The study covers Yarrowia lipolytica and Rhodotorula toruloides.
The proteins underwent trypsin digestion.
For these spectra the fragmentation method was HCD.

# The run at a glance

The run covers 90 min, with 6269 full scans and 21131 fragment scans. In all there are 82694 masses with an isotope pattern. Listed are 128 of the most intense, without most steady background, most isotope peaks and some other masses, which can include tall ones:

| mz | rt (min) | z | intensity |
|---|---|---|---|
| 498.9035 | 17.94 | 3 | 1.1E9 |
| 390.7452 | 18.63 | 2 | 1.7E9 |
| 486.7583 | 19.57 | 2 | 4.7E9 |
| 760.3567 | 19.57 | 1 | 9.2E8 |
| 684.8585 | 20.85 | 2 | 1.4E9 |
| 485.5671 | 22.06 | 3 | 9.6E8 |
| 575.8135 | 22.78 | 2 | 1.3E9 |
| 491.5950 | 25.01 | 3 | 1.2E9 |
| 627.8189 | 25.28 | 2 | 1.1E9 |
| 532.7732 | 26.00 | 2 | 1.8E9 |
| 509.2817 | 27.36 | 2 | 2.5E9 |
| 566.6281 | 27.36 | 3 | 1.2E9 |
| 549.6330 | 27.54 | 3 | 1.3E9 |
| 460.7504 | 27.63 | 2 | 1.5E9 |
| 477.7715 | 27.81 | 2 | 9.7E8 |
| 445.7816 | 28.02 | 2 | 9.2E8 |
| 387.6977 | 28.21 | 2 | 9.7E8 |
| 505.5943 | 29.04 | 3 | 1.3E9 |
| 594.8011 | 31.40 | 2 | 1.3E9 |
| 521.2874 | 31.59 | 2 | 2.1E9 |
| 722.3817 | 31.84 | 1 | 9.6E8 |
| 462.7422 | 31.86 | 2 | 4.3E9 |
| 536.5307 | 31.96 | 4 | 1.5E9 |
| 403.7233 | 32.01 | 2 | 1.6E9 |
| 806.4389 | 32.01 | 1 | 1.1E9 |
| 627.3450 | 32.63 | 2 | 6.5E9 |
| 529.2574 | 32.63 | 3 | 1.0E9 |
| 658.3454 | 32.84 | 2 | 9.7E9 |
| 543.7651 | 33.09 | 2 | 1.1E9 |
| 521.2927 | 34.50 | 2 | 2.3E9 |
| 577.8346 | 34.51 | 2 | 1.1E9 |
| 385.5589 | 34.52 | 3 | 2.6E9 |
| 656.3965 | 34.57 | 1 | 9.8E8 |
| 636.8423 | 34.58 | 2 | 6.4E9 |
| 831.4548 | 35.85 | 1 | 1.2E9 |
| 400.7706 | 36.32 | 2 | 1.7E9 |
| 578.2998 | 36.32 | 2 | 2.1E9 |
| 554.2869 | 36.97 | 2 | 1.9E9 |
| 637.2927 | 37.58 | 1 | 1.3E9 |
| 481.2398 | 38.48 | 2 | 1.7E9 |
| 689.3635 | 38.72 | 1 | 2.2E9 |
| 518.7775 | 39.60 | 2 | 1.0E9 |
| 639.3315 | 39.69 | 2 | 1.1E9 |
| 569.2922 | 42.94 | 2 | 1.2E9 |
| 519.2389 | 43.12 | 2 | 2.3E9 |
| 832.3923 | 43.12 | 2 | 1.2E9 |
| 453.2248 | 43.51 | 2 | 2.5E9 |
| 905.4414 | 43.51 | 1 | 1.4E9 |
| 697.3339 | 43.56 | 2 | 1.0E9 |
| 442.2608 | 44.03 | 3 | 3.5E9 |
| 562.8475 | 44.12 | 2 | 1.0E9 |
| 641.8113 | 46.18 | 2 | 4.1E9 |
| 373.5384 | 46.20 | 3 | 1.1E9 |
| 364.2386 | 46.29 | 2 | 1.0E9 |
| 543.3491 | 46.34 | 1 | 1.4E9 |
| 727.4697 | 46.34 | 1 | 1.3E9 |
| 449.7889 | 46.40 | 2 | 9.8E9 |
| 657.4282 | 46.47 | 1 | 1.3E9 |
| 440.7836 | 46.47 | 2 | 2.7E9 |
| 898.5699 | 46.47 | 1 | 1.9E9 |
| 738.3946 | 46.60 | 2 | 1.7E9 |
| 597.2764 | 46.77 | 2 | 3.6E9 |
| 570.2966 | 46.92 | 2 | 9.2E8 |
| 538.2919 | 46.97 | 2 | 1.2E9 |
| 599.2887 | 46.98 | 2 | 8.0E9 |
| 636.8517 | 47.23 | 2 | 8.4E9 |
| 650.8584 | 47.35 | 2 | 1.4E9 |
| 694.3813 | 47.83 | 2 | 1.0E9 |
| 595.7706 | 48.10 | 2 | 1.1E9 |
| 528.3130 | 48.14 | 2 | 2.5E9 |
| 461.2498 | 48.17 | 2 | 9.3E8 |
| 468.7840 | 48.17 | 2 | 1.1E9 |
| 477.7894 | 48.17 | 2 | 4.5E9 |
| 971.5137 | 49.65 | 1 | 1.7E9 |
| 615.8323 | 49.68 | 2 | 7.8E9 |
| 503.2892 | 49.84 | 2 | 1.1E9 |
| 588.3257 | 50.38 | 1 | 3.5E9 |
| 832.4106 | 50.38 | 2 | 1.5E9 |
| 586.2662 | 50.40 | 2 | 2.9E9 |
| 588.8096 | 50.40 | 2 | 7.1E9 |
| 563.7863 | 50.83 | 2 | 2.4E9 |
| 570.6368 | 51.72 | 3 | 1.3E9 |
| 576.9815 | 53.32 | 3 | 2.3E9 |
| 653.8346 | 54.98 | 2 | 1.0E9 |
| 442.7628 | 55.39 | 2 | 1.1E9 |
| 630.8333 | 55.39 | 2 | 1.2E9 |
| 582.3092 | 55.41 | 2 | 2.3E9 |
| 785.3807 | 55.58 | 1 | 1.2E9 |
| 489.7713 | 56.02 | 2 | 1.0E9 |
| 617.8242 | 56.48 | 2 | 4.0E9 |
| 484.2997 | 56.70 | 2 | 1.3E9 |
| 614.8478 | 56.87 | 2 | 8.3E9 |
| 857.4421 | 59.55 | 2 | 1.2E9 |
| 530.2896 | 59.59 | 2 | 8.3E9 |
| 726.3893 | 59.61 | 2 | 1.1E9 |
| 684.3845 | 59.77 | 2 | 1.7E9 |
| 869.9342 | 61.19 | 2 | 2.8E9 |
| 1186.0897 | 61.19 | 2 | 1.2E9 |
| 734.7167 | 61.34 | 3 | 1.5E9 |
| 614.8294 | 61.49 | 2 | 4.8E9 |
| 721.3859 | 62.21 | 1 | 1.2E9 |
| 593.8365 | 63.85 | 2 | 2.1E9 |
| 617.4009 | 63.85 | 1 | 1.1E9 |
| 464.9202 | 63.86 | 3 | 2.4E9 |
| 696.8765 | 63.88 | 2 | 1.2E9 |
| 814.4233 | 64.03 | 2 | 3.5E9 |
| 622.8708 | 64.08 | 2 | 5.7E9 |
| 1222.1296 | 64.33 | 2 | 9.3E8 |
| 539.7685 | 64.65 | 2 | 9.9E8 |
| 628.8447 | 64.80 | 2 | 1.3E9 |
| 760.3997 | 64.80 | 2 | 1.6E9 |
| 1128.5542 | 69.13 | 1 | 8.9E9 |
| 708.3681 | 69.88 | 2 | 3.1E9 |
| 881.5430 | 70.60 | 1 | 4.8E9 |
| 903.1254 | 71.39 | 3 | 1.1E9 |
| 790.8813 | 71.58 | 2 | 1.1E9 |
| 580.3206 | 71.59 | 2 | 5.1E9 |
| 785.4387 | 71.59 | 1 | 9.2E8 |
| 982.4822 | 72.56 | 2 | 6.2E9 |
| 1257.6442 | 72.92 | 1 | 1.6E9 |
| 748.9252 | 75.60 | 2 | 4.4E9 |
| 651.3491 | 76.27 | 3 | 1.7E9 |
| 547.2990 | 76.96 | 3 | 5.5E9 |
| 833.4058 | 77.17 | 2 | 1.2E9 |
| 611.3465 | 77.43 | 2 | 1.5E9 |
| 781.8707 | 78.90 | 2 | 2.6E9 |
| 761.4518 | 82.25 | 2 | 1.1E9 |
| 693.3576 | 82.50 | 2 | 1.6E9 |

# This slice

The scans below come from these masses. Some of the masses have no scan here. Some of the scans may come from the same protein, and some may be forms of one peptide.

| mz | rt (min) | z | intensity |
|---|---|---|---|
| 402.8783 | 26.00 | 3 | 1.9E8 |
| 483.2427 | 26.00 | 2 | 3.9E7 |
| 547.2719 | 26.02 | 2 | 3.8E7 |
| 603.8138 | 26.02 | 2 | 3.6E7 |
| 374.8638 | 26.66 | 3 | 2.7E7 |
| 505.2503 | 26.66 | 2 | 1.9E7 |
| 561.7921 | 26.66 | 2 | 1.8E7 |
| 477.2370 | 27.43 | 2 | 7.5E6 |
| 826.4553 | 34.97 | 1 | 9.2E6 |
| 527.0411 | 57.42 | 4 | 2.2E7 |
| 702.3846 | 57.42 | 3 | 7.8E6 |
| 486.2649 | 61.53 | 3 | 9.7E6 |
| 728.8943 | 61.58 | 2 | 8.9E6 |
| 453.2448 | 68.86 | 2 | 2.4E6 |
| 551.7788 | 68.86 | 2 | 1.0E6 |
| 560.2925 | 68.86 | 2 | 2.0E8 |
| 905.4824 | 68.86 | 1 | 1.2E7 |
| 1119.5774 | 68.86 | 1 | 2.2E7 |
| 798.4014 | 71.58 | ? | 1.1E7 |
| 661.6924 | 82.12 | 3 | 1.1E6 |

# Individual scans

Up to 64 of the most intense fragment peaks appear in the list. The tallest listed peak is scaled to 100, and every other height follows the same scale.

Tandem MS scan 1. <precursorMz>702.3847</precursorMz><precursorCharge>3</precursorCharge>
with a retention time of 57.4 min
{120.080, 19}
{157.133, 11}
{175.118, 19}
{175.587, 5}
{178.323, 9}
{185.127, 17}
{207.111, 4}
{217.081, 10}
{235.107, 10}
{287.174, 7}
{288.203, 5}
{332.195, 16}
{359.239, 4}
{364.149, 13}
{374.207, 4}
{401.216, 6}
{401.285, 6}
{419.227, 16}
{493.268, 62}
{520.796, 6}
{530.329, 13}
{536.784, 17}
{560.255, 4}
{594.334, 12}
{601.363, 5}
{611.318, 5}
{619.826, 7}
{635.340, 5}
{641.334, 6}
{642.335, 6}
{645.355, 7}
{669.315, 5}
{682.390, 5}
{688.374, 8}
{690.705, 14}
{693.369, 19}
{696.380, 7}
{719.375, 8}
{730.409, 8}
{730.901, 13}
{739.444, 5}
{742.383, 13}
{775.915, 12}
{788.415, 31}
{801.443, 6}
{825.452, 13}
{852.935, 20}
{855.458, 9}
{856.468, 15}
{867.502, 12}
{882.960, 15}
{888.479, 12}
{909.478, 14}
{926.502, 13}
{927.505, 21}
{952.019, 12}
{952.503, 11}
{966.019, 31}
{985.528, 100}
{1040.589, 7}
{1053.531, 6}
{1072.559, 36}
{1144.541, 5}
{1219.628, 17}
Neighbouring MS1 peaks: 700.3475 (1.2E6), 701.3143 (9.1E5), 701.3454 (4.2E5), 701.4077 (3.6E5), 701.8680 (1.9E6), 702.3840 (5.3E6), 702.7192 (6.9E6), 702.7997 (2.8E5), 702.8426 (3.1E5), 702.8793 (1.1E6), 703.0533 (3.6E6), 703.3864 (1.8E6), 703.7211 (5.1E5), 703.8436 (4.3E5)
What it could be: {"ALRDVLAQPAGPRDDELLR": "very strong, 99%"}
Protein: BY PROTMAP: gi|647401714|emb|CDR48069.1| RHTO0S16e00606g1_1 [Rhodosporidium toruloides] (FGENESH: predicted gene_9.131, A0A0K3CGU6)
Assigned peaks: b15 2+ (788.415); b18 2+ (966.019); b16 2+ (852.935); y1 (175.118); b2 (185.127); y16 2+ (882.960); b17 2+ (909.478); y4 (530.329); y15 2+ (825.452); b14 2+ (730.901); b8 (867.502); y14 2+ (775.915); y17-NH3 2+ (952.503); a2 (157.133); y13 2+ (719.375); y11 2+ (619.826); p-H2O 3+ (696.380); y5 (645.355); y3 (401.285); y9-NH3 (1053.531); y2 (288.203); y11-NH3 2+ (611.318); b7 (739.444)
Another precursor seems to contribute: SEFLALTSHELR, 2+, precursor 701.87. Ions: b2 (217.081); b3 (364.149); y5 (641.334); y6 (742.383); y8 (926.502)

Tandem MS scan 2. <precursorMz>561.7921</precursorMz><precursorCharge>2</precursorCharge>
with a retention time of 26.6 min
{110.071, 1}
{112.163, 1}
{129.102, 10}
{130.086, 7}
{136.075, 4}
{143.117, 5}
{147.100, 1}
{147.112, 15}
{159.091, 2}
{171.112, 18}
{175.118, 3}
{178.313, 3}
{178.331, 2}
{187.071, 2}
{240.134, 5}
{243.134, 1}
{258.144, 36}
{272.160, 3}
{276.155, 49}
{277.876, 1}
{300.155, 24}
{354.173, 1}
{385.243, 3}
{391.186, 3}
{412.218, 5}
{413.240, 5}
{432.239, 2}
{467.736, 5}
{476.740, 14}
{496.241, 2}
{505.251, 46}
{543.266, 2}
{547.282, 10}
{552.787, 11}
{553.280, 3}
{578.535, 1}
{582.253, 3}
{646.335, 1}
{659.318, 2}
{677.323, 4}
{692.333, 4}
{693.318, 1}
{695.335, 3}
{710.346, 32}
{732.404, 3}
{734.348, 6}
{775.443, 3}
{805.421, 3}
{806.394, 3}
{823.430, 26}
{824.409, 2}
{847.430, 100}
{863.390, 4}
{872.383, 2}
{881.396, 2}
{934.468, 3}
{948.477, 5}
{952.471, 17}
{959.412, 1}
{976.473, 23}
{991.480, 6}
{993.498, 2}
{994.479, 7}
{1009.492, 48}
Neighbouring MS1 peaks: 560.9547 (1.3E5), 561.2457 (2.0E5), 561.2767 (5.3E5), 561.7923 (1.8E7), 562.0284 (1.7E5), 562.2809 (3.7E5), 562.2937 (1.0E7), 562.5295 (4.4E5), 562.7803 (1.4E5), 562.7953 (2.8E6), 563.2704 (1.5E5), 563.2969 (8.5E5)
What it could be: {"LGELYRDEK": "very strong, 99%"}
Protein: BY PROTMAP: gi|647401714|emb|CDR48069.1| RHTO0S16e00606g1_1 [Rhodosporidium toruloides] (FGENESH: predicted gene_9.131, A0A0K3CGU6)
Assigned peaks: b7 (847.430); y2 (276.155); y8 (1009.492); y8 2+ (505.251); y2-H2O (258.144); y5 (710.346); y6 (823.430); b3 (300.155); b8 (976.473); b2 (171.112); y7 (952.471); y1 (147.112); y7 2+ (476.740); p-H2O 2+ (552.787); y4 (547.282); y1-H2O (129.102); y1-NH3 (130.086); y8-H2O (991.480); y6 2+ (412.218); b4 (413.240); a8 (948.477); y7-H2O 2+ (467.736); a2 (143.117); y5-H2O (692.333); imm Y (136.075); p-NH3 2+ (553.280); a4 (385.243); b6 (732.404); y3 (391.186); a3 (272.160); y6-H2O (805.421); y7-H2O (934.468); GE internal (187.071); y8-H2O 2+ (496.241); y5-NH3 (693.318); EL internal (243.134)

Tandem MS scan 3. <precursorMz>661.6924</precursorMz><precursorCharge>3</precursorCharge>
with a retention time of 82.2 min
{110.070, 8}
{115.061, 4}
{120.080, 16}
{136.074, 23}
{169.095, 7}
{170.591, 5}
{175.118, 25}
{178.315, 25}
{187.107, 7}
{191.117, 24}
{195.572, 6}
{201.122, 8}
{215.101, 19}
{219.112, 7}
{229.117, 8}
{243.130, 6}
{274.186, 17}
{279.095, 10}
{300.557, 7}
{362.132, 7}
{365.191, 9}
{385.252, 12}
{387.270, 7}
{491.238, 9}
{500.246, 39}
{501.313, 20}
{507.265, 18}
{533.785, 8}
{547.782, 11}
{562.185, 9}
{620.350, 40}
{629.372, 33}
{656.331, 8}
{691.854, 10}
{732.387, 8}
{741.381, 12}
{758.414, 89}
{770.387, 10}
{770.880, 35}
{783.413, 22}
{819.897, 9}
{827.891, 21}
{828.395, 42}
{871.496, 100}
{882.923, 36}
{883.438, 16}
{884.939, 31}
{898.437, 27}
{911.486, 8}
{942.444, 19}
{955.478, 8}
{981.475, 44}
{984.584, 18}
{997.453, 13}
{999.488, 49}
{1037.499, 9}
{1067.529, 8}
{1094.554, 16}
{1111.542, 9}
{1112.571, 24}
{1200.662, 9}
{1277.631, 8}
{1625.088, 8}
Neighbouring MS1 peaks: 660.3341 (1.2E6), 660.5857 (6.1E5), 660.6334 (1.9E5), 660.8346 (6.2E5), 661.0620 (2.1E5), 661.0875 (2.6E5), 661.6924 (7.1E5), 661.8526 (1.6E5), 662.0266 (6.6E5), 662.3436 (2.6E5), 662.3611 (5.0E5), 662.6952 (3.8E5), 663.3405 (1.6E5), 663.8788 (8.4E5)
What it could be: {"NHLAALYDTLLEQNLVR": "very strong, 99%"}
Protein: BY PROTMAP: gi|647401714|emb|CDR48069.1| RHTO0S16e00606g1_1 [Rhodosporidium toruloides] (FGENESH: predicted gene_9.131, A0A0K3CGU6)
Assigned peaks: y7 (871.496); y6 (758.414); b9 (999.488); b9-H2O (981.475); b6 (620.350); b9 2+ (500.246); y5 (629.372); b8 (898.437); y1 (175.118); b10 (1112.571); imm Y (136.074); b7 (783.413); y4 (501.313); y8 (984.584); b5 (507.265); y2 (274.186); b10-H2O (1094.554); y6-NH3 (741.381); b10-H2O 2+ (547.782); YD internal (279.095); b9-H2O 2+ (491.238); y10 (1200.662); b3 (365.191); imm H (110.070); y3 (387.270)

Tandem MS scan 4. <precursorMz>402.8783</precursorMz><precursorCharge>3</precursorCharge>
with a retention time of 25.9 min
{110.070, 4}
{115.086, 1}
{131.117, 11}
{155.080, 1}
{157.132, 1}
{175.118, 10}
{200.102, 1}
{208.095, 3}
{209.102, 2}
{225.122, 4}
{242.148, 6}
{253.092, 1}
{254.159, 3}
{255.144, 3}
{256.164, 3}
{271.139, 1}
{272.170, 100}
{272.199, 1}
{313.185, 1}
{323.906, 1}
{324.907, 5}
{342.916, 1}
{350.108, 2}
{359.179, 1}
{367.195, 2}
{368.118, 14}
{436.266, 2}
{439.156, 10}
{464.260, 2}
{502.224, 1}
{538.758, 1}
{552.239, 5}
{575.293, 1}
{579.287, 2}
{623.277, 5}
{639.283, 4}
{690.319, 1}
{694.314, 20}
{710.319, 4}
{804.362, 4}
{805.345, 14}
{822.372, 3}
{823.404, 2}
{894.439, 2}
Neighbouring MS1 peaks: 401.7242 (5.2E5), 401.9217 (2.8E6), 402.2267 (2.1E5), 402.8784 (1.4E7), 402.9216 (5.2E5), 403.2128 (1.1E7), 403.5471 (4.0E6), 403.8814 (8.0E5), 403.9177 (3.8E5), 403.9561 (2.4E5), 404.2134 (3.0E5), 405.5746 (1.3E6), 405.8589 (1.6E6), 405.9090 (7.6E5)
What it could be: {"LQAALAHDDPR": "very strong, 99%"}
Protein: BY PROTMAP: gi|647401714|emb|CDR48069.1| RHTO0S16e00606g1_1 [Rhodosporidium toruloides] (FGENESH: predicted gene_9.131, A0A0K3CGU6)
Assigned peaks: y2 (272.170); HDD internal (368.118); AHDD internal (439.156); y1 (175.118); b2 (242.148); imm H (110.070); y6 (710.319); b2-NH3 (225.122); y5 (639.283); y2-NH3 (255.144); AAL internal (256.164); y2-H2O (254.159); AH internal (209.102); y7 (823.404); b4-NH3 (367.195); y8 (894.439); HD internal (253.092); QAA internal (271.139); QA internal (200.102); b3 (313.185); y4 (502.224); y10-NH3 2+ (538.758)

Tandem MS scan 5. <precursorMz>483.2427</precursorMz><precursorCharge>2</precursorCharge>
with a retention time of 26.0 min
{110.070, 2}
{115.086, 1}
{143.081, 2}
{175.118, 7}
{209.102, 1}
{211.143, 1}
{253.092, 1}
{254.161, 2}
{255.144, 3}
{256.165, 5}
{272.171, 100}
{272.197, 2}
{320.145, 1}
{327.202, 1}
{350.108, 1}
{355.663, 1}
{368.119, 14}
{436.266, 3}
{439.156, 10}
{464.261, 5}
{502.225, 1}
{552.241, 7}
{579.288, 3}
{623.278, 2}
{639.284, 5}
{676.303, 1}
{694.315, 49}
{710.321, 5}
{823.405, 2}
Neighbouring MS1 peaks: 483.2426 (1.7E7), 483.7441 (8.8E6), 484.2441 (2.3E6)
Against scan 4, this peptide measures about 241.14 Da lighter. The two peak together, so the shorter may have broken off the longer in the ion source. Shared peaks include that scan's y1, y2, y4, y5, y6 and y7.
What it could be: {"AALAHDDPR": "very strong, 99%"}
Protein: BY PROTMAP: gi|647401714|emb|CDR48069.1| RHTO0S16e00606g1_1 [Rhodosporidium toruloides] (FGENESH: predicted gene_9.131, A0A0K3CGU6)
Assigned peaks: y2 (272.171); b7 (694.315); HDD internal (368.119); AHDD internal (439.156); y1 (175.118); b3 (256.165); y6 (710.321); b5 (464.261); y5 (639.284); a5 (436.266); b6 (579.288); y2-NH3 (255.144); imm H (110.070); y7 (823.405); y2-H2O (254.161); b2 (143.081); a2 (115.086); y4 (502.225); AH internal (209.102); b7-H2O (676.303); b4 (327.202); y5 2+ (320.145); HD internal (253.092); y6 2+ (355.663)

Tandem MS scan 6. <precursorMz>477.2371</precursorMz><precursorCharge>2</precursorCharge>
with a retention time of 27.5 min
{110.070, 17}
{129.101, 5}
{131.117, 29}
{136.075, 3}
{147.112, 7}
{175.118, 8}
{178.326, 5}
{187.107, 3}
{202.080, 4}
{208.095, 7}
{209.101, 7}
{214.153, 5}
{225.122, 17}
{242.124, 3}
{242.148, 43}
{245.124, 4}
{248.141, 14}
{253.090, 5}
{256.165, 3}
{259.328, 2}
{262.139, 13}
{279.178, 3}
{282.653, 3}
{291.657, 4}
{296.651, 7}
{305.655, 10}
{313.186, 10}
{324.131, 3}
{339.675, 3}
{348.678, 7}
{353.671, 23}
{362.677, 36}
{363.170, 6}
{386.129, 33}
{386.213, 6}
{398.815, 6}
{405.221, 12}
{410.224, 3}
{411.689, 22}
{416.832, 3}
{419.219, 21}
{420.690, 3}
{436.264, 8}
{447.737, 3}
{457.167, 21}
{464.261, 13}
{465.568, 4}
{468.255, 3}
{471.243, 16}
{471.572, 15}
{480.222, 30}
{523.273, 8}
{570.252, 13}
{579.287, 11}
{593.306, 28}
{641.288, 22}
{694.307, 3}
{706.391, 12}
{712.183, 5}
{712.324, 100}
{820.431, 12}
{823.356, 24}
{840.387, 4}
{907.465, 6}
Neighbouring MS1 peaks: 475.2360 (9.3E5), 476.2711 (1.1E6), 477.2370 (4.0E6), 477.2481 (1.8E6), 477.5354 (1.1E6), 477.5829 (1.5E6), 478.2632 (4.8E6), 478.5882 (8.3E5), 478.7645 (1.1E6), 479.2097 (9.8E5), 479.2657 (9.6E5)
Relative to scan 4, this peptide measures about 253.15 Da lighter. Recurring here: that scan's b2 and b3. Moved by the same mass: scan 4's y5 to 386.129 (y3 here), y6 to 457.167 (y4 here), y7 to 570.252 (y5 here), y8 to 641.288 (y6 here).
What it could be: {"LQAALAHDD": "very strong, 99%"}
Protein: BY PROTMAP: gi|647401714|emb|CDR48069.1| RHTO0S16e00606g1_1 [Rhodosporidium toruloides] (FGENESH: predicted gene_9.131, A0A0K3CGU6)
Assigned peaks: y7 (712.324); b2 (242.148); y3 (386.129); y8-NH3 (823.356); y6 (641.288); y8-H2O 2+ (411.689); y4 (457.167); imm H (110.070); b2-NH3 (225.122); y5 (570.252); b8 (820.431); b3 (313.186); AH internal (209.101); HD internal (253.090); a2 (214.153); y8 (840.387); y7-H2O (694.307); AAL internal (256.165); AHD internal (324.131)

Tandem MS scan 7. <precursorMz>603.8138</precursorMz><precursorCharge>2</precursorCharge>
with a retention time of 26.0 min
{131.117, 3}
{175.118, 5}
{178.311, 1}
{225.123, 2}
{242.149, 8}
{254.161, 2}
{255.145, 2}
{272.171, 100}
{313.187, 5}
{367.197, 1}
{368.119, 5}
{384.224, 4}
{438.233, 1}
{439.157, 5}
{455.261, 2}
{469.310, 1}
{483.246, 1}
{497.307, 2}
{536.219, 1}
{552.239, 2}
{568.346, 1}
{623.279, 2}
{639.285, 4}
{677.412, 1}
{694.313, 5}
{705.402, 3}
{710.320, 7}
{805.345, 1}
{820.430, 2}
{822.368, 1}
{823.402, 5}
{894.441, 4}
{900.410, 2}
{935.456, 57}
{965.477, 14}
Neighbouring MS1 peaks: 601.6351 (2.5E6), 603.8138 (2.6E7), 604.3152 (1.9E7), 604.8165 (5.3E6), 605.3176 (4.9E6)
The same neutral mass as scan 4, at another charge and at about the same time. Shared peaks include scan 4's b2, b3, y1, y2, y5, y6, y7 and y8.
What it could be: {"LQAALAHDDPR": "very strong, 99%"}
Protein: BY PROTMAP: gi|647401714|emb|CDR48069.1| RHTO0S16e00606g1_1 [Rhodosporidium toruloides] (FGENESH: predicted gene_9.131, A0A0K3CGU6)
Assigned peaks: y2 (272.171); b9 (935.456); y9 (965.477); b2 (242.149); y6 (710.320); b3 (313.187); y1 (175.118); AHDD internal (439.157); y7 (823.402); HDD internal (368.119); y8 (894.441); b4 (384.224); y5 (639.285); b7 (705.402); b2-NH3 (225.123); b8 (820.430); y2-NH3 (255.145); b5 (497.307); y2-H2O (254.161); b6 (568.346); a7 (677.412); b4-NH3 (367.197); y9 2+ (483.246); a5 (469.310)

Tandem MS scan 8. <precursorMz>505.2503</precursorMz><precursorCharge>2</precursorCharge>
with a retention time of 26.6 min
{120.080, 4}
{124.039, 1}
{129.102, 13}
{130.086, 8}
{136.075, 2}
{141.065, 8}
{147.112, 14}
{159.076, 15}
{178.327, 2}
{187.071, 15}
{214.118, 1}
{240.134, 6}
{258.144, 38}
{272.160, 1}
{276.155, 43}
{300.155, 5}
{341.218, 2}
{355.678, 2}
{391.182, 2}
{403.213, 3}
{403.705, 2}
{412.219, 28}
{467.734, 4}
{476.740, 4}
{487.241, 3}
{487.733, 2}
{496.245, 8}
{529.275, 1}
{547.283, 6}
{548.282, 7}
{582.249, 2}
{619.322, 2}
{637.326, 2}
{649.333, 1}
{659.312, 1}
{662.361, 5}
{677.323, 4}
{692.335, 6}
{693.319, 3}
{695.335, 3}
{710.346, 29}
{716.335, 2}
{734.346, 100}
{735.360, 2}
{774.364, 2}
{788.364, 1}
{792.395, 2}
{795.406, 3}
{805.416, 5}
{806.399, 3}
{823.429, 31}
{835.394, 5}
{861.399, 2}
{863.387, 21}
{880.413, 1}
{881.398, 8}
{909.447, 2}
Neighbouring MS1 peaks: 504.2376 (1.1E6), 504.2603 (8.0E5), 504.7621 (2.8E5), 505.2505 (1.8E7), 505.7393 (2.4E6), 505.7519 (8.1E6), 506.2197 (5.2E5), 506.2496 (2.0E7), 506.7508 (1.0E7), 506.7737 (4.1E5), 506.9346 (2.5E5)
Compared with scan 2, this peptide measures about 113.08 Da lighter. The two peak together, so the shorter may have broken off the longer in the ion source. Recurring here: that scan's y1, y2, y3, y4, y5, y6, y6 2+ and y7 2+. Moved by the same mass: that scan's b3 to 187.071 (b2 here), b4 to 300.155 (b3 here), b6 to 619.322 (b5 here), b7 to 734.346 (b6 here), b8 to 863.387 (b7 here).
What it could be: {"GELYRDEK": "very strong, 99%"}
Protein: BY PROTMAP: gi|647401714|emb|CDR48069.1| RHTO0S16e00606g1_1 [Rhodosporidium toruloides] (FGENESH: predicted gene_9.131, A0A0K3CGU6)
Assigned peaks: b6 (734.346); y2 (276.155); y2-H2O (258.144); y6 (823.429); y5 (710.346); y6 2+ (412.219); b7 (863.387); a2 (159.076); b2 (187.071); y1 (147.112); y1-H2O (129.102); p-H2O 2+ (496.245); y1-NH3 (130.086); LYRD internal (548.282); y4 (547.283); y5-H2O (692.335); y6-H2O (805.416); a7 (835.394); b3 (300.155); y7 2+ (476.740); y7-H2O 2+ (467.734); y6-NH3 (806.399); y6-H2O 2+ (403.213); y5-NH3 (693.319); b5 (619.322); y3 (391.182); imm Y (136.075); b6-H2O (716.335); y5 2+ (355.678); y6-NH3 2+ (403.705); a3 (272.160); y4-H2O (529.275)

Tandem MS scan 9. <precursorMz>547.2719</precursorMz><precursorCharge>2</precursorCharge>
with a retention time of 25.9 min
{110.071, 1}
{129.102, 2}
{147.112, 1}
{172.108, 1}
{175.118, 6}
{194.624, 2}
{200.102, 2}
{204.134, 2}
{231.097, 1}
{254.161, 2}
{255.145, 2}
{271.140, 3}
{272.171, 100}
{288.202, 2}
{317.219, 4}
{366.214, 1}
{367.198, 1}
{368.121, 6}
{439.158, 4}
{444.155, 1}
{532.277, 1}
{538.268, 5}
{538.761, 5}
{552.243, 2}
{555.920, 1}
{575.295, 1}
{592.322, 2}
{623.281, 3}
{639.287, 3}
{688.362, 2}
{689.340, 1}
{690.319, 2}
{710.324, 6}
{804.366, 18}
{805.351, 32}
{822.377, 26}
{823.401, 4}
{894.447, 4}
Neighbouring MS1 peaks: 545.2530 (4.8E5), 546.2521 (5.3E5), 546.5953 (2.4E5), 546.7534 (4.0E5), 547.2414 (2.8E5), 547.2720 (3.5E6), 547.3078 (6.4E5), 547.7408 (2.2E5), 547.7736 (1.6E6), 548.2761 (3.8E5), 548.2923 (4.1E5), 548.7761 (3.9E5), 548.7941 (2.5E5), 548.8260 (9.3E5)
Against scan 7, the neutral mass is about 113.08 Da lighter. The two peak together, so the shorter may have broken off the longer in the ion source. The peaks in common include that scan's y1, y2, y5, y6, y7 and y8. Shifted by that mass: scan 7's b3 to 200.102 (b2 here), b4 to 271.140 (b3 here), b7 to 592.322 (b6 here), b9 to 822.377 (b8 here).
What it could be: {"QAALAHDDPR": "very strong, 99%"}
Protein: BY PROTMAP: gi|647401714|emb|CDR48069.1| RHTO0S16e00606g1_1 [Rhodosporidium toruloides] (FGENESH: predicted gene_9.131, A0A0K3CGU6)
Assigned peaks: y2 (272.171); b8-NH3 (805.351); b8 (822.377); b8-H2O (804.366); y1 (175.118); HDD internal (368.121); y6 (710.324); p-H2O 2+ (538.268); p-NH3 2+ (538.761); AHDD internal (439.158); y8 (894.447); y7 (823.401); y5 (639.287); b3 (271.140); b2 (200.102); b6 (592.322); b7-NH3 (690.319); y2-H2O (254.161); y2-NH3 (255.145); a2 (172.108); b4-NH3 (367.198); imm H (110.071); b6-NH3 (575.295); b7-H2O (689.340); b4-H2O (366.214)

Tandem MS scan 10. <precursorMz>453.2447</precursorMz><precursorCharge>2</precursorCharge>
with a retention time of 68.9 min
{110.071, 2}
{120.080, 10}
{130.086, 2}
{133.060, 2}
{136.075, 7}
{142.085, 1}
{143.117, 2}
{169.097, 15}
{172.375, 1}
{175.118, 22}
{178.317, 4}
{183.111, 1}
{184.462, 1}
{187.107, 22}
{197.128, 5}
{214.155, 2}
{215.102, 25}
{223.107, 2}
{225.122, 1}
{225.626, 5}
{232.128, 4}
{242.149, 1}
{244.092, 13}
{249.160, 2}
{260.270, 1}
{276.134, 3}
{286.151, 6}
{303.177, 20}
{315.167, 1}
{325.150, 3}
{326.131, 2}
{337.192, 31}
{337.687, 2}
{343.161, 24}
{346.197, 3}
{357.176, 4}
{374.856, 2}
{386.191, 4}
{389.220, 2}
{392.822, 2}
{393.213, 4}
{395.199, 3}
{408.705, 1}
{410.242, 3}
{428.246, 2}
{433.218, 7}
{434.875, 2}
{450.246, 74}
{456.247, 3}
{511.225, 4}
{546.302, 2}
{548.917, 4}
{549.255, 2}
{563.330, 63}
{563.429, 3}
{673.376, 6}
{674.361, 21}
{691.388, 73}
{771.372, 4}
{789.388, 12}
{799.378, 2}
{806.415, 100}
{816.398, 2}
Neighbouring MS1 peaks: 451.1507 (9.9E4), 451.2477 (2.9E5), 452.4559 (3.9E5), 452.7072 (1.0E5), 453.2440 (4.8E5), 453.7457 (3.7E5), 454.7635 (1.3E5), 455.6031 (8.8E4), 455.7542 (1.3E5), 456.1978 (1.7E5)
What it could be: {"VDQLFQR": "very strong, 99%"}
Protein: BY PROTMAP: gi|647401714|emb|CDR48069.1| RHTO0S16e00606g1_1 [Rhodosporidium toruloides] (FGENESH: predicted gene_9.131, A0A0K3CGU6)
Assigned peaks: y6 (806.415); y3 (450.246); y5 (691.388); y4 (563.330); b2 (215.102); b3 (343.161); y1 (175.118); a2 (187.107); y5-NH3 (674.361); y2 (303.177); DQ internal (244.092); y6-NH3 (789.388); imm F (120.080); y3-NH3 (433.218); y2-NH3 (286.151); DQL internal (357.176); b4 (456.247); y5 2+ (346.197); y6-NH3 2+ (395.199); b3-H2O (325.150); FQ internal (276.134); y5-NH3 2+ (337.687); y4-NH3 (546.302); b3-NH3 (326.131); QLF internal (389.220); QL-CO internal (214.155); QL internal (242.149); a3 (315.167)

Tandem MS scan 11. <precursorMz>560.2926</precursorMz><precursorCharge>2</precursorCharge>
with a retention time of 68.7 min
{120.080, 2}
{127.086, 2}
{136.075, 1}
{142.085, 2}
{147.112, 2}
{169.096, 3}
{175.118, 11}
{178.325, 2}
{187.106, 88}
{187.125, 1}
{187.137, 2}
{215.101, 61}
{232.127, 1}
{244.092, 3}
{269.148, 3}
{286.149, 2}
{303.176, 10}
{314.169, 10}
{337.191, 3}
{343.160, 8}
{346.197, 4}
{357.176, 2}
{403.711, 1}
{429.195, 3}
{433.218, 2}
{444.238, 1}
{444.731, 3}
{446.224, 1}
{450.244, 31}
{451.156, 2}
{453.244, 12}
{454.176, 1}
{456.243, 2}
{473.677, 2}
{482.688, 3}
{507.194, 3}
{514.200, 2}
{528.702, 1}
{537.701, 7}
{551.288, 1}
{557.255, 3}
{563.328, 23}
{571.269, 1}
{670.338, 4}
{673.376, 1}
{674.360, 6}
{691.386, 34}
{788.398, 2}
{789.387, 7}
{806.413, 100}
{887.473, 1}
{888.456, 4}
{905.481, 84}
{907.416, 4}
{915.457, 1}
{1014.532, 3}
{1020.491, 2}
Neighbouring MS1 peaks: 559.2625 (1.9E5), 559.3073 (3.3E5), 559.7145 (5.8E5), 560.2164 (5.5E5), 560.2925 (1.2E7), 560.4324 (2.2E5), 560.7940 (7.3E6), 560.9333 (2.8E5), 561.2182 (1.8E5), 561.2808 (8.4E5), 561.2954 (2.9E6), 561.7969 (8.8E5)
Against scan 10, this peptide measures about 214.10 Da heavier. The two peak together, so the shorter may have broken off the longer in the ion source. Shared peaks include that scan's y1, y2, y3, y4, y5, y5 2+ and y6. Moved by the same mass: scan 10's b2 to 429.195 (b4 here), b3 to 557.255 (b5 here), b4 to 670.338 (b6 here).
What it could be: {"DVVDQLFQR": "very strong, 99%"}
Protein: BY PROTMAP: gi|647401714|emb|CDR48069.1| RHTO0S16e00606g1_1 [Rhodosporidium toruloides] (FGENESH: predicted gene_9.131, A0A0K3CGU6)
Assigned peaks: y6 (806.413); a2 (187.106); y7 (905.481); b2 (215.101); y5 (691.386); y3 (450.244); y4 (563.328); y7 2+ (453.244); y1 (175.118); y2 (303.176); b3 (314.169); VDQ internal (343.160); y6-NH3 (789.387); y5-NH3 (674.360); y7-NH3 (888.456); b6 (670.338); y5 2+ (346.197); y7-NH3 2+ (444.731); b5 (557.255); DQ internal (244.092); b4 (429.195); VDQL internal (456.243); DQL internal (357.176); y6-H2O (788.398); imm F (120.080); y2-NH3 (286.149); y3-NH3 (433.218); y7-H2O (887.473); y7-H2O 2+ (444.238); y6 2+ (403.711); p-H2O 2+ (551.288)

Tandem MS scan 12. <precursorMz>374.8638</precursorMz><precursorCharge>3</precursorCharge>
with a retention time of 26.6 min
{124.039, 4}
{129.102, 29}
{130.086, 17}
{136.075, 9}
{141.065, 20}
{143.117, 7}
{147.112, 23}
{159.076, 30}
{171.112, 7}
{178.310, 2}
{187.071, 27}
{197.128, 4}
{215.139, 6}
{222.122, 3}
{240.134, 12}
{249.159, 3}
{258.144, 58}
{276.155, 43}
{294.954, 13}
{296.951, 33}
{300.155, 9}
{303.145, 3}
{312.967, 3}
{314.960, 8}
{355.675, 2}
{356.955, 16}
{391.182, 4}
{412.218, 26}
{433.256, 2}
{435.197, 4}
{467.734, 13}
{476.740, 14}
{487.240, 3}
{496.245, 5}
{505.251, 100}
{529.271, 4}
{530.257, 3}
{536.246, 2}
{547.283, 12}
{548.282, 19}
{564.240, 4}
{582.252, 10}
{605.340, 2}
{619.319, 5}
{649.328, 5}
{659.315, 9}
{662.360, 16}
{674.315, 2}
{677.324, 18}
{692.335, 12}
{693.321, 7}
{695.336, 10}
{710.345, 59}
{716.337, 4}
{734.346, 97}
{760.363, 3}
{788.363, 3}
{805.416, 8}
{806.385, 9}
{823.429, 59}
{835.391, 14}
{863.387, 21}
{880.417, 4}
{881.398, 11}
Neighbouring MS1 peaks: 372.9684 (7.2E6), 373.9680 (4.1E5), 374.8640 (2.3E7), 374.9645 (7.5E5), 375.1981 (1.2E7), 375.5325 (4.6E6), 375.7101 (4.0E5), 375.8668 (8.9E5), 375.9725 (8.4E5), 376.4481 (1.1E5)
The same neutral mass as scan 2, at another charge and at about the same time. The peaks in common include scan 2's y2, y3, y4, y5, y6, y6 2+, y7 2+ and y8 2+.
What it could be: {"LGELYRDEK": "very strong, 99%"}
Protein: BY PROTMAP: gi|647401714|emb|CDR48069.1| RHTO0S16e00606g1_1 [Rhodosporidium toruloides] (FGENESH: predicted gene_9.131, A0A0K3CGU6)
Assigned peaks: y8 2+ (505.251); y5 (710.345); y6 (823.429); y2-H2O (258.144); y2 (276.155); GE-CO internal (159.076); y1-H2O (129.102); GE internal (187.071); y6 2+ (412.218); y1 (147.112); LYRD internal (548.282); y1-NH3 (130.086); y7 2+ (476.740); y7-H2O 2+ (467.734); y5-H2O (692.335); y4 (547.283); imm Y (136.075); b3 (300.155); y6-H2O (805.416); b2 (171.112); a2 (143.117); y5-NH3 (693.321); y8-H2O 2+ (496.245); YRDE internal (564.240); YRD internal (435.197); y3 (391.182); y4-H2O (529.271); y4-NH3 (530.257); y5 2+ (355.675); LYR internal (433.256)

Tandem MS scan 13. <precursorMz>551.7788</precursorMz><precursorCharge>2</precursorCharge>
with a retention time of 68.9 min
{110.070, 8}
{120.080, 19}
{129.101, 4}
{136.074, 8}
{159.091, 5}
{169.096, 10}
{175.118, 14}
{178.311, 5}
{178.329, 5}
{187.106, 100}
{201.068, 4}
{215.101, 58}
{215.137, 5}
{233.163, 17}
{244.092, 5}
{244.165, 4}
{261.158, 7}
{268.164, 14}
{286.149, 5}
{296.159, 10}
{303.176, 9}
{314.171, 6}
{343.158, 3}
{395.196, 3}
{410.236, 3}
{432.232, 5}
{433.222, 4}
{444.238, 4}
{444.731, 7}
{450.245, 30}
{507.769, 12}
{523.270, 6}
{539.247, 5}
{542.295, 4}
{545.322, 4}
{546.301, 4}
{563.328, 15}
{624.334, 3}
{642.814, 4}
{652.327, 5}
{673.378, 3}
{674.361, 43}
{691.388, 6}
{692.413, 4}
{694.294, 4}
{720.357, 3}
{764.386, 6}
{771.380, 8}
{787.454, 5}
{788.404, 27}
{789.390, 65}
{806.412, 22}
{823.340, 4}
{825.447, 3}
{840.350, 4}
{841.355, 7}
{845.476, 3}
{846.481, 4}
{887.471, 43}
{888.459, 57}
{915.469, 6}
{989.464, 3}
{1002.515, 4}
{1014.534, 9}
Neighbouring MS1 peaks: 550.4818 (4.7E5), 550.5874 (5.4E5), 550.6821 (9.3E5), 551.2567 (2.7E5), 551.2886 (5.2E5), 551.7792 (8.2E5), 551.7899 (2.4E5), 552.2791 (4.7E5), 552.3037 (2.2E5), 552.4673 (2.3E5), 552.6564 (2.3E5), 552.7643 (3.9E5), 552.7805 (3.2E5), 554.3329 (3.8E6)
Relative to scan 11, the neutral mass is about 17.03 Da lighter. Shared peaks include that scan's b2, b3, y1, y2, y3 and y4. Shifted by that mass, divided by the ion's charge: scan 11's y5 to 674.361, y6 to 789.390, y6 2+ to 395.196, y7 to 888.459, y7 2+ to 444.731.
What it could be: {"DVVDQ(-nh3)LFQR": "weak, 50%", "another sequence or form": "weak, 50%"}
Protein: BY PROTMAP: gi|647401714|emb|CDR48069.1| RHTO0S16e00606g1_1 [Rhodosporidium toruloides] (FGENESH: predicted gene_9.131, A0A0K3CGU6), if the peptide is right
Assigned peaks: a2 (187.106); y6 (789.390); b2 (215.101); y7 (888.459); y5 (674.361); y3 (450.245); imm F (120.080); LF-CO internal (233.163); y4 (563.328); y1 (175.118); b3-H2O (296.159); y2 (303.176); y6-H2O (771.380); y7 2+ (444.731); LF internal (261.158); b3 (314.171); y2-NH3 (286.149); y3-H2O (432.232); y3-NH3 (433.222); y4-NH3 (546.301); y6 2+ (395.196)

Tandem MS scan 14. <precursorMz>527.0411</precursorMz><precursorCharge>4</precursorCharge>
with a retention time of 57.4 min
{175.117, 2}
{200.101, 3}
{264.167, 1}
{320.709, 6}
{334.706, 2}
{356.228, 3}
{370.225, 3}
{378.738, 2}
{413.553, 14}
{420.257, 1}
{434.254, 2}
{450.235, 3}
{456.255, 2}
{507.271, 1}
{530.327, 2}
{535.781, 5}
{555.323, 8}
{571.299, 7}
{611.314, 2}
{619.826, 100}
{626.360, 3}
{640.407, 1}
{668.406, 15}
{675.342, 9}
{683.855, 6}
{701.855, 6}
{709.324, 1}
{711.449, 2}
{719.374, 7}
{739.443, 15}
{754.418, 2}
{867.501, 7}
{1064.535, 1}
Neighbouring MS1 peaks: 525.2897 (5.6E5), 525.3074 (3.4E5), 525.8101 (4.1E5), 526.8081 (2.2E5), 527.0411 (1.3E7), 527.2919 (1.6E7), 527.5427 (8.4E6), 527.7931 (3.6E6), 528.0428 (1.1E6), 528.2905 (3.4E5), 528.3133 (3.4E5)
Same neutral mass as scan 1, in a different charge state and at about the same time. The peaks in common include that scan's b7, b8, y1, y4, y11 2+ and y13 2+.
What it could be: {"ALRDVLAQPAGPRDDELLR": "very strong, 99%"}
Protein: BY PROTMAP: gi|647401714|emb|CDR48069.1| RHTO0S16e00606g1_1 [Rhodosporidium toruloides] (FGENESH: predicted gene_9.131, A0A0K3CGU6)
Assigned peaks: y11 2+ (619.826); b6 (668.406); b7 (739.443); y11 3+ (413.553); y12-NH3 2+ (675.342); b5 (555.323); y10 2+ (571.299); y13 2+ (719.374); b8 (867.501); y12 2+ (683.855); y9 2+ (535.781); y7-NH3 2+ (450.235); b7 2+ (370.225); AQ internal (200.101); y11-NH3 2+ (611.314); b4 (456.255); y4 (530.327); b6 2+ (334.706); y1 (175.117); a7 (711.449); b8 2+ (434.254); a6 (640.407); y8 2+ (507.271)

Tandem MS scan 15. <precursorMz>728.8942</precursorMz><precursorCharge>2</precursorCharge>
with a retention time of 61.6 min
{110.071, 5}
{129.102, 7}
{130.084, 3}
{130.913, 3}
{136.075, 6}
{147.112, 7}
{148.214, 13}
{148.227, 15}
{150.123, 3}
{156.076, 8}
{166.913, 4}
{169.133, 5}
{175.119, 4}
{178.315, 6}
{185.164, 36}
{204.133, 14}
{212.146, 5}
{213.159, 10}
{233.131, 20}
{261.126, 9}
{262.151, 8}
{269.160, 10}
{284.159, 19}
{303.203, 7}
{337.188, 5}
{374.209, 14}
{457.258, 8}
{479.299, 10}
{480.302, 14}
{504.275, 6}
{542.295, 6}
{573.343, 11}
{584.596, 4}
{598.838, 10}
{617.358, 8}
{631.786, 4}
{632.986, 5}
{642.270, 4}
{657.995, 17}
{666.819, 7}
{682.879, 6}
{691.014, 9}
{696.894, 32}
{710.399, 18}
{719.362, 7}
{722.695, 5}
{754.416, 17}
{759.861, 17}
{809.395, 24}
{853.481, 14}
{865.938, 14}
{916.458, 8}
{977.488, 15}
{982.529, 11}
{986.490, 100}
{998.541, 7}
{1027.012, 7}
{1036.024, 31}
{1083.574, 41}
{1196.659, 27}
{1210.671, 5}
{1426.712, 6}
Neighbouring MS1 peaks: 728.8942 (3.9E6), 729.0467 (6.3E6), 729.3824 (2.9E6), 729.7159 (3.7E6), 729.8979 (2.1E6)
What it could be: {"M(ox)ILTEVHLLESR": "very strong, 99%"}
Protein: BY PROTMAP: gi|647401714|emb|CDR48069.1| RHTO0S16e00606g1_1 [Rhodosporidium toruloides] (FGENESH: predicted gene_9.131, A0A0K3CGU6)
Assigned peaks: y9 (1083.574); p-CH4SO 2+ (696.894); y10 (1196.659); a2 (233.131); y6 (754.416); y7 (853.481); b3 (374.209); y8 (982.529); y10 2+ (598.838); b2 (261.126); y2 (262.151); y5 (617.358); y4 (504.275); y9 2+ (542.295); imm H (110.071); y1 (175.119)

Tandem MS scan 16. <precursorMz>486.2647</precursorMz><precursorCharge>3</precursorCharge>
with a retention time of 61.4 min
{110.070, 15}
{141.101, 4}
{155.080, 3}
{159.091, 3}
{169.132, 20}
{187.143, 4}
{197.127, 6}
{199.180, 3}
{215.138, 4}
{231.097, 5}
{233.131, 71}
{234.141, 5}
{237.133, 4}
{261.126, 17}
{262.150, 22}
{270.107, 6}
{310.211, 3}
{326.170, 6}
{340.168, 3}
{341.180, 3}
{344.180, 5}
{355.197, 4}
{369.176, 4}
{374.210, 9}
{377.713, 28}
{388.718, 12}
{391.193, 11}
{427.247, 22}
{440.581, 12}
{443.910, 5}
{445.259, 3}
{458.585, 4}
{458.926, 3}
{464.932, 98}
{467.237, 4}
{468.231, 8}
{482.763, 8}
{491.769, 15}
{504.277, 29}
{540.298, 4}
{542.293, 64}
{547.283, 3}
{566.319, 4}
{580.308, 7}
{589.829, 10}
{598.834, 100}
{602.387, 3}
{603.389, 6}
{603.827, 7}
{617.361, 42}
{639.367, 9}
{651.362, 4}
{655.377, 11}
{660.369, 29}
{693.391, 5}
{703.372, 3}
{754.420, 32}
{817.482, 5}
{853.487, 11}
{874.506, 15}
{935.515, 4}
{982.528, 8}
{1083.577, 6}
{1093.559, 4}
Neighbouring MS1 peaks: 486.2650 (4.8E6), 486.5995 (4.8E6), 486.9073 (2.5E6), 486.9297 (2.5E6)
Same neutral mass as scan 15, in a different charge state and at about the same time. Recurring here: scan 15's y4, y5, y6, y7, y8, y9, y9 2+ and y10 2+.
What it could be: {"M(ox)ILTEVHLLESR": "very strong, 99%"}
Protein: BY PROTMAP: gi|647401714|emb|CDR48069.1| RHTO0S16e00606g1_1 [Rhodosporidium toruloides] (FGENESH: predicted gene_9.131, A0A0K3CGU6)
Assigned peaks: y10 2+ (598.834); p-CH4SO 3+ (464.932); a2 (233.131); y9 2+ (542.293); y5 (617.361); y6 (754.420); y4 (504.277); y6 2+ (377.713); y7 2+ (427.247); y2 (262.150); b2 (261.126); imm H (110.070); y8 2+ (491.769); y7 (853.487); y11 2+ (655.377); y3 (391.193); y10-H2O 2+ (589.829); b6-CH4SO (639.367); b3 (374.210); y8-H2O 2+ (482.763); y8 (982.528); LTE-H2O internal (326.170); b2-CH4SO (197.127); y9 (1083.577); TE internal (231.097); LTE internal (344.180); b5-CH4SO (540.298); VH internal (237.133); LT internal (215.138); LT-CO internal (187.143); b3-CH4SO (310.211); b6 (703.372)

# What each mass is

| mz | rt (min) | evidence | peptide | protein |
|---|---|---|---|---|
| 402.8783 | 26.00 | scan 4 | LQAALAHDDPR | BY PROTMAP: gi|647401714|emb|CDR48069.1| RHTO0S16e00606g1_1 [Rhodosporidium toruloides] (A0A0K3CGU6) |
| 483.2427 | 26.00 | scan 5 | AALAHDDPR | BY PROTMAP: gi|647401714|emb|CDR48069.1| RHTO0S16e00606g1_1 [Rhodosporidium toruloides] (A0A0K3CGU6) |
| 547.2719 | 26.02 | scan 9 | QAALAHDDPR | BY PROTMAP: gi|647401714|emb|CDR48069.1| RHTO0S16e00606g1_1 [Rhodosporidium toruloides] (A0A0K3CGU6) |
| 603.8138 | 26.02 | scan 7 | LQAALAHDDPR | BY PROTMAP: gi|647401714|emb|CDR48069.1| RHTO0S16e00606g1_1 [Rhodosporidium toruloides] (A0A0K3CGU6) |
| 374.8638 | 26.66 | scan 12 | LGELYRDEK | BY PROTMAP: gi|647401714|emb|CDR48069.1| RHTO0S16e00606g1_1 [Rhodosporidium toruloides] (A0A0K3CGU6) |
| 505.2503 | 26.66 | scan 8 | GELYRDEK | BY PROTMAP: gi|647401714|emb|CDR48069.1| RHTO0S16e00606g1_1 [Rhodosporidium toruloides] (A0A0K3CGU6) |
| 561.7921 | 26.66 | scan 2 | LGELYRDEK | BY PROTMAP: gi|647401714|emb|CDR48069.1| RHTO0S16e00606g1_1 [Rhodosporidium toruloides] (A0A0K3CGU6) |
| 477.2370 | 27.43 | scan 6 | LQAALAHDD | BY PROTMAP: gi|647401714|emb|CDR48069.1| RHTO0S16e00606g1_1 [Rhodosporidium toruloides] (A0A0K3CGU6) |
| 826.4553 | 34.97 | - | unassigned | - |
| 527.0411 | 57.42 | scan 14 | ALRDVLAQPAGPRDDELLR | BY PROTMAP: gi|647401714|emb|CDR48069.1| RHTO0S16e00606g1_1 [Rhodosporidium toruloides] (A0A0K3CGU6) |
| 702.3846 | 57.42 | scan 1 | ALRDVLAQPAGPRDDELLR | BY PROTMAP: gi|647401714|emb|CDR48069.1| RHTO0S16e00606g1_1 [Rhodosporidium toruloides] (A0A0K3CGU6) |
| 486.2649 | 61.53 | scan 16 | M(ox)ILTEVHLLESR | BY PROTMAP: gi|647401714|emb|CDR48069.1| RHTO0S16e00606g1_1 [Rhodosporidium toruloides] (A0A0K3CGU6) |
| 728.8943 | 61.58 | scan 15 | M(ox)ILTEVHLLESR | BY PROTMAP: gi|647401714|emb|CDR48069.1| RHTO0S16e00606g1_1 [Rhodosporidium toruloides] (A0A0K3CGU6) |
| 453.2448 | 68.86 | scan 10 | VDQLFQR | BY PROTMAP: gi|647401714|emb|CDR48069.1| RHTO0S16e00606g1_1 [Rhodosporidium toruloides] (A0A0K3CGU6) |
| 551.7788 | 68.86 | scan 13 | DVVDQ(-nh3)LFQR (uncertain) | BY PROTMAP: gi|647401714|emb|CDR48069.1| RHTO0S16e00606g1_1 [Rhodosporidium toruloides] (A0A0K3CGU6), if the peptide is right |
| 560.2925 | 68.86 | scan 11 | DVVDQLFQR | BY PROTMAP: gi|647401714|emb|CDR48069.1| RHTO0S16e00606g1_1 [Rhodosporidium toruloides] (A0A0K3CGU6) |
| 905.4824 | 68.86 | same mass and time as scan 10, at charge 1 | VDQLFQR | BY PROTMAP: gi|647401714|emb|CDR48069.1| RHTO0S16e00606g1_1 [Rhodosporidium toruloides] (A0A0K3CGU6) |
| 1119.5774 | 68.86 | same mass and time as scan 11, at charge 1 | DVVDQLFQR | BY PROTMAP: gi|647401714|emb|CDR48069.1| RHTO0S16e00606g1_1 [Rhodosporidium toruloides] (A0A0K3CGU6) |
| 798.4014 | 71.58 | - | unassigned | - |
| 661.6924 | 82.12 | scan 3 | NHLAALYDTLLEQNLVR | BY PROTMAP: gi|647401714|emb|CDR48069.1| RHTO0S16e00606g1_1 [Rhodosporidium toruloides] (A0A0K3CGU6) |

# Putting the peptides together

- Scans 1, 2, 3, 4, 5, 6, 7, 8, 9, 10, 11, 12, 14, 15 and 16: 11 peptides of BY PROTMAP: gi|647401714|emb|CDR48069.1| RHTO0S16e00606g1_1 [Rhodosporidium toruloides] (FGENESH: predicted gene_9.131, A0A0K3CGU6). These scans cover residues 11-21, 26-44, 53-61, 164-175, 320-336 and 408-416 of its 422 residues. Scan 13 may belong here too.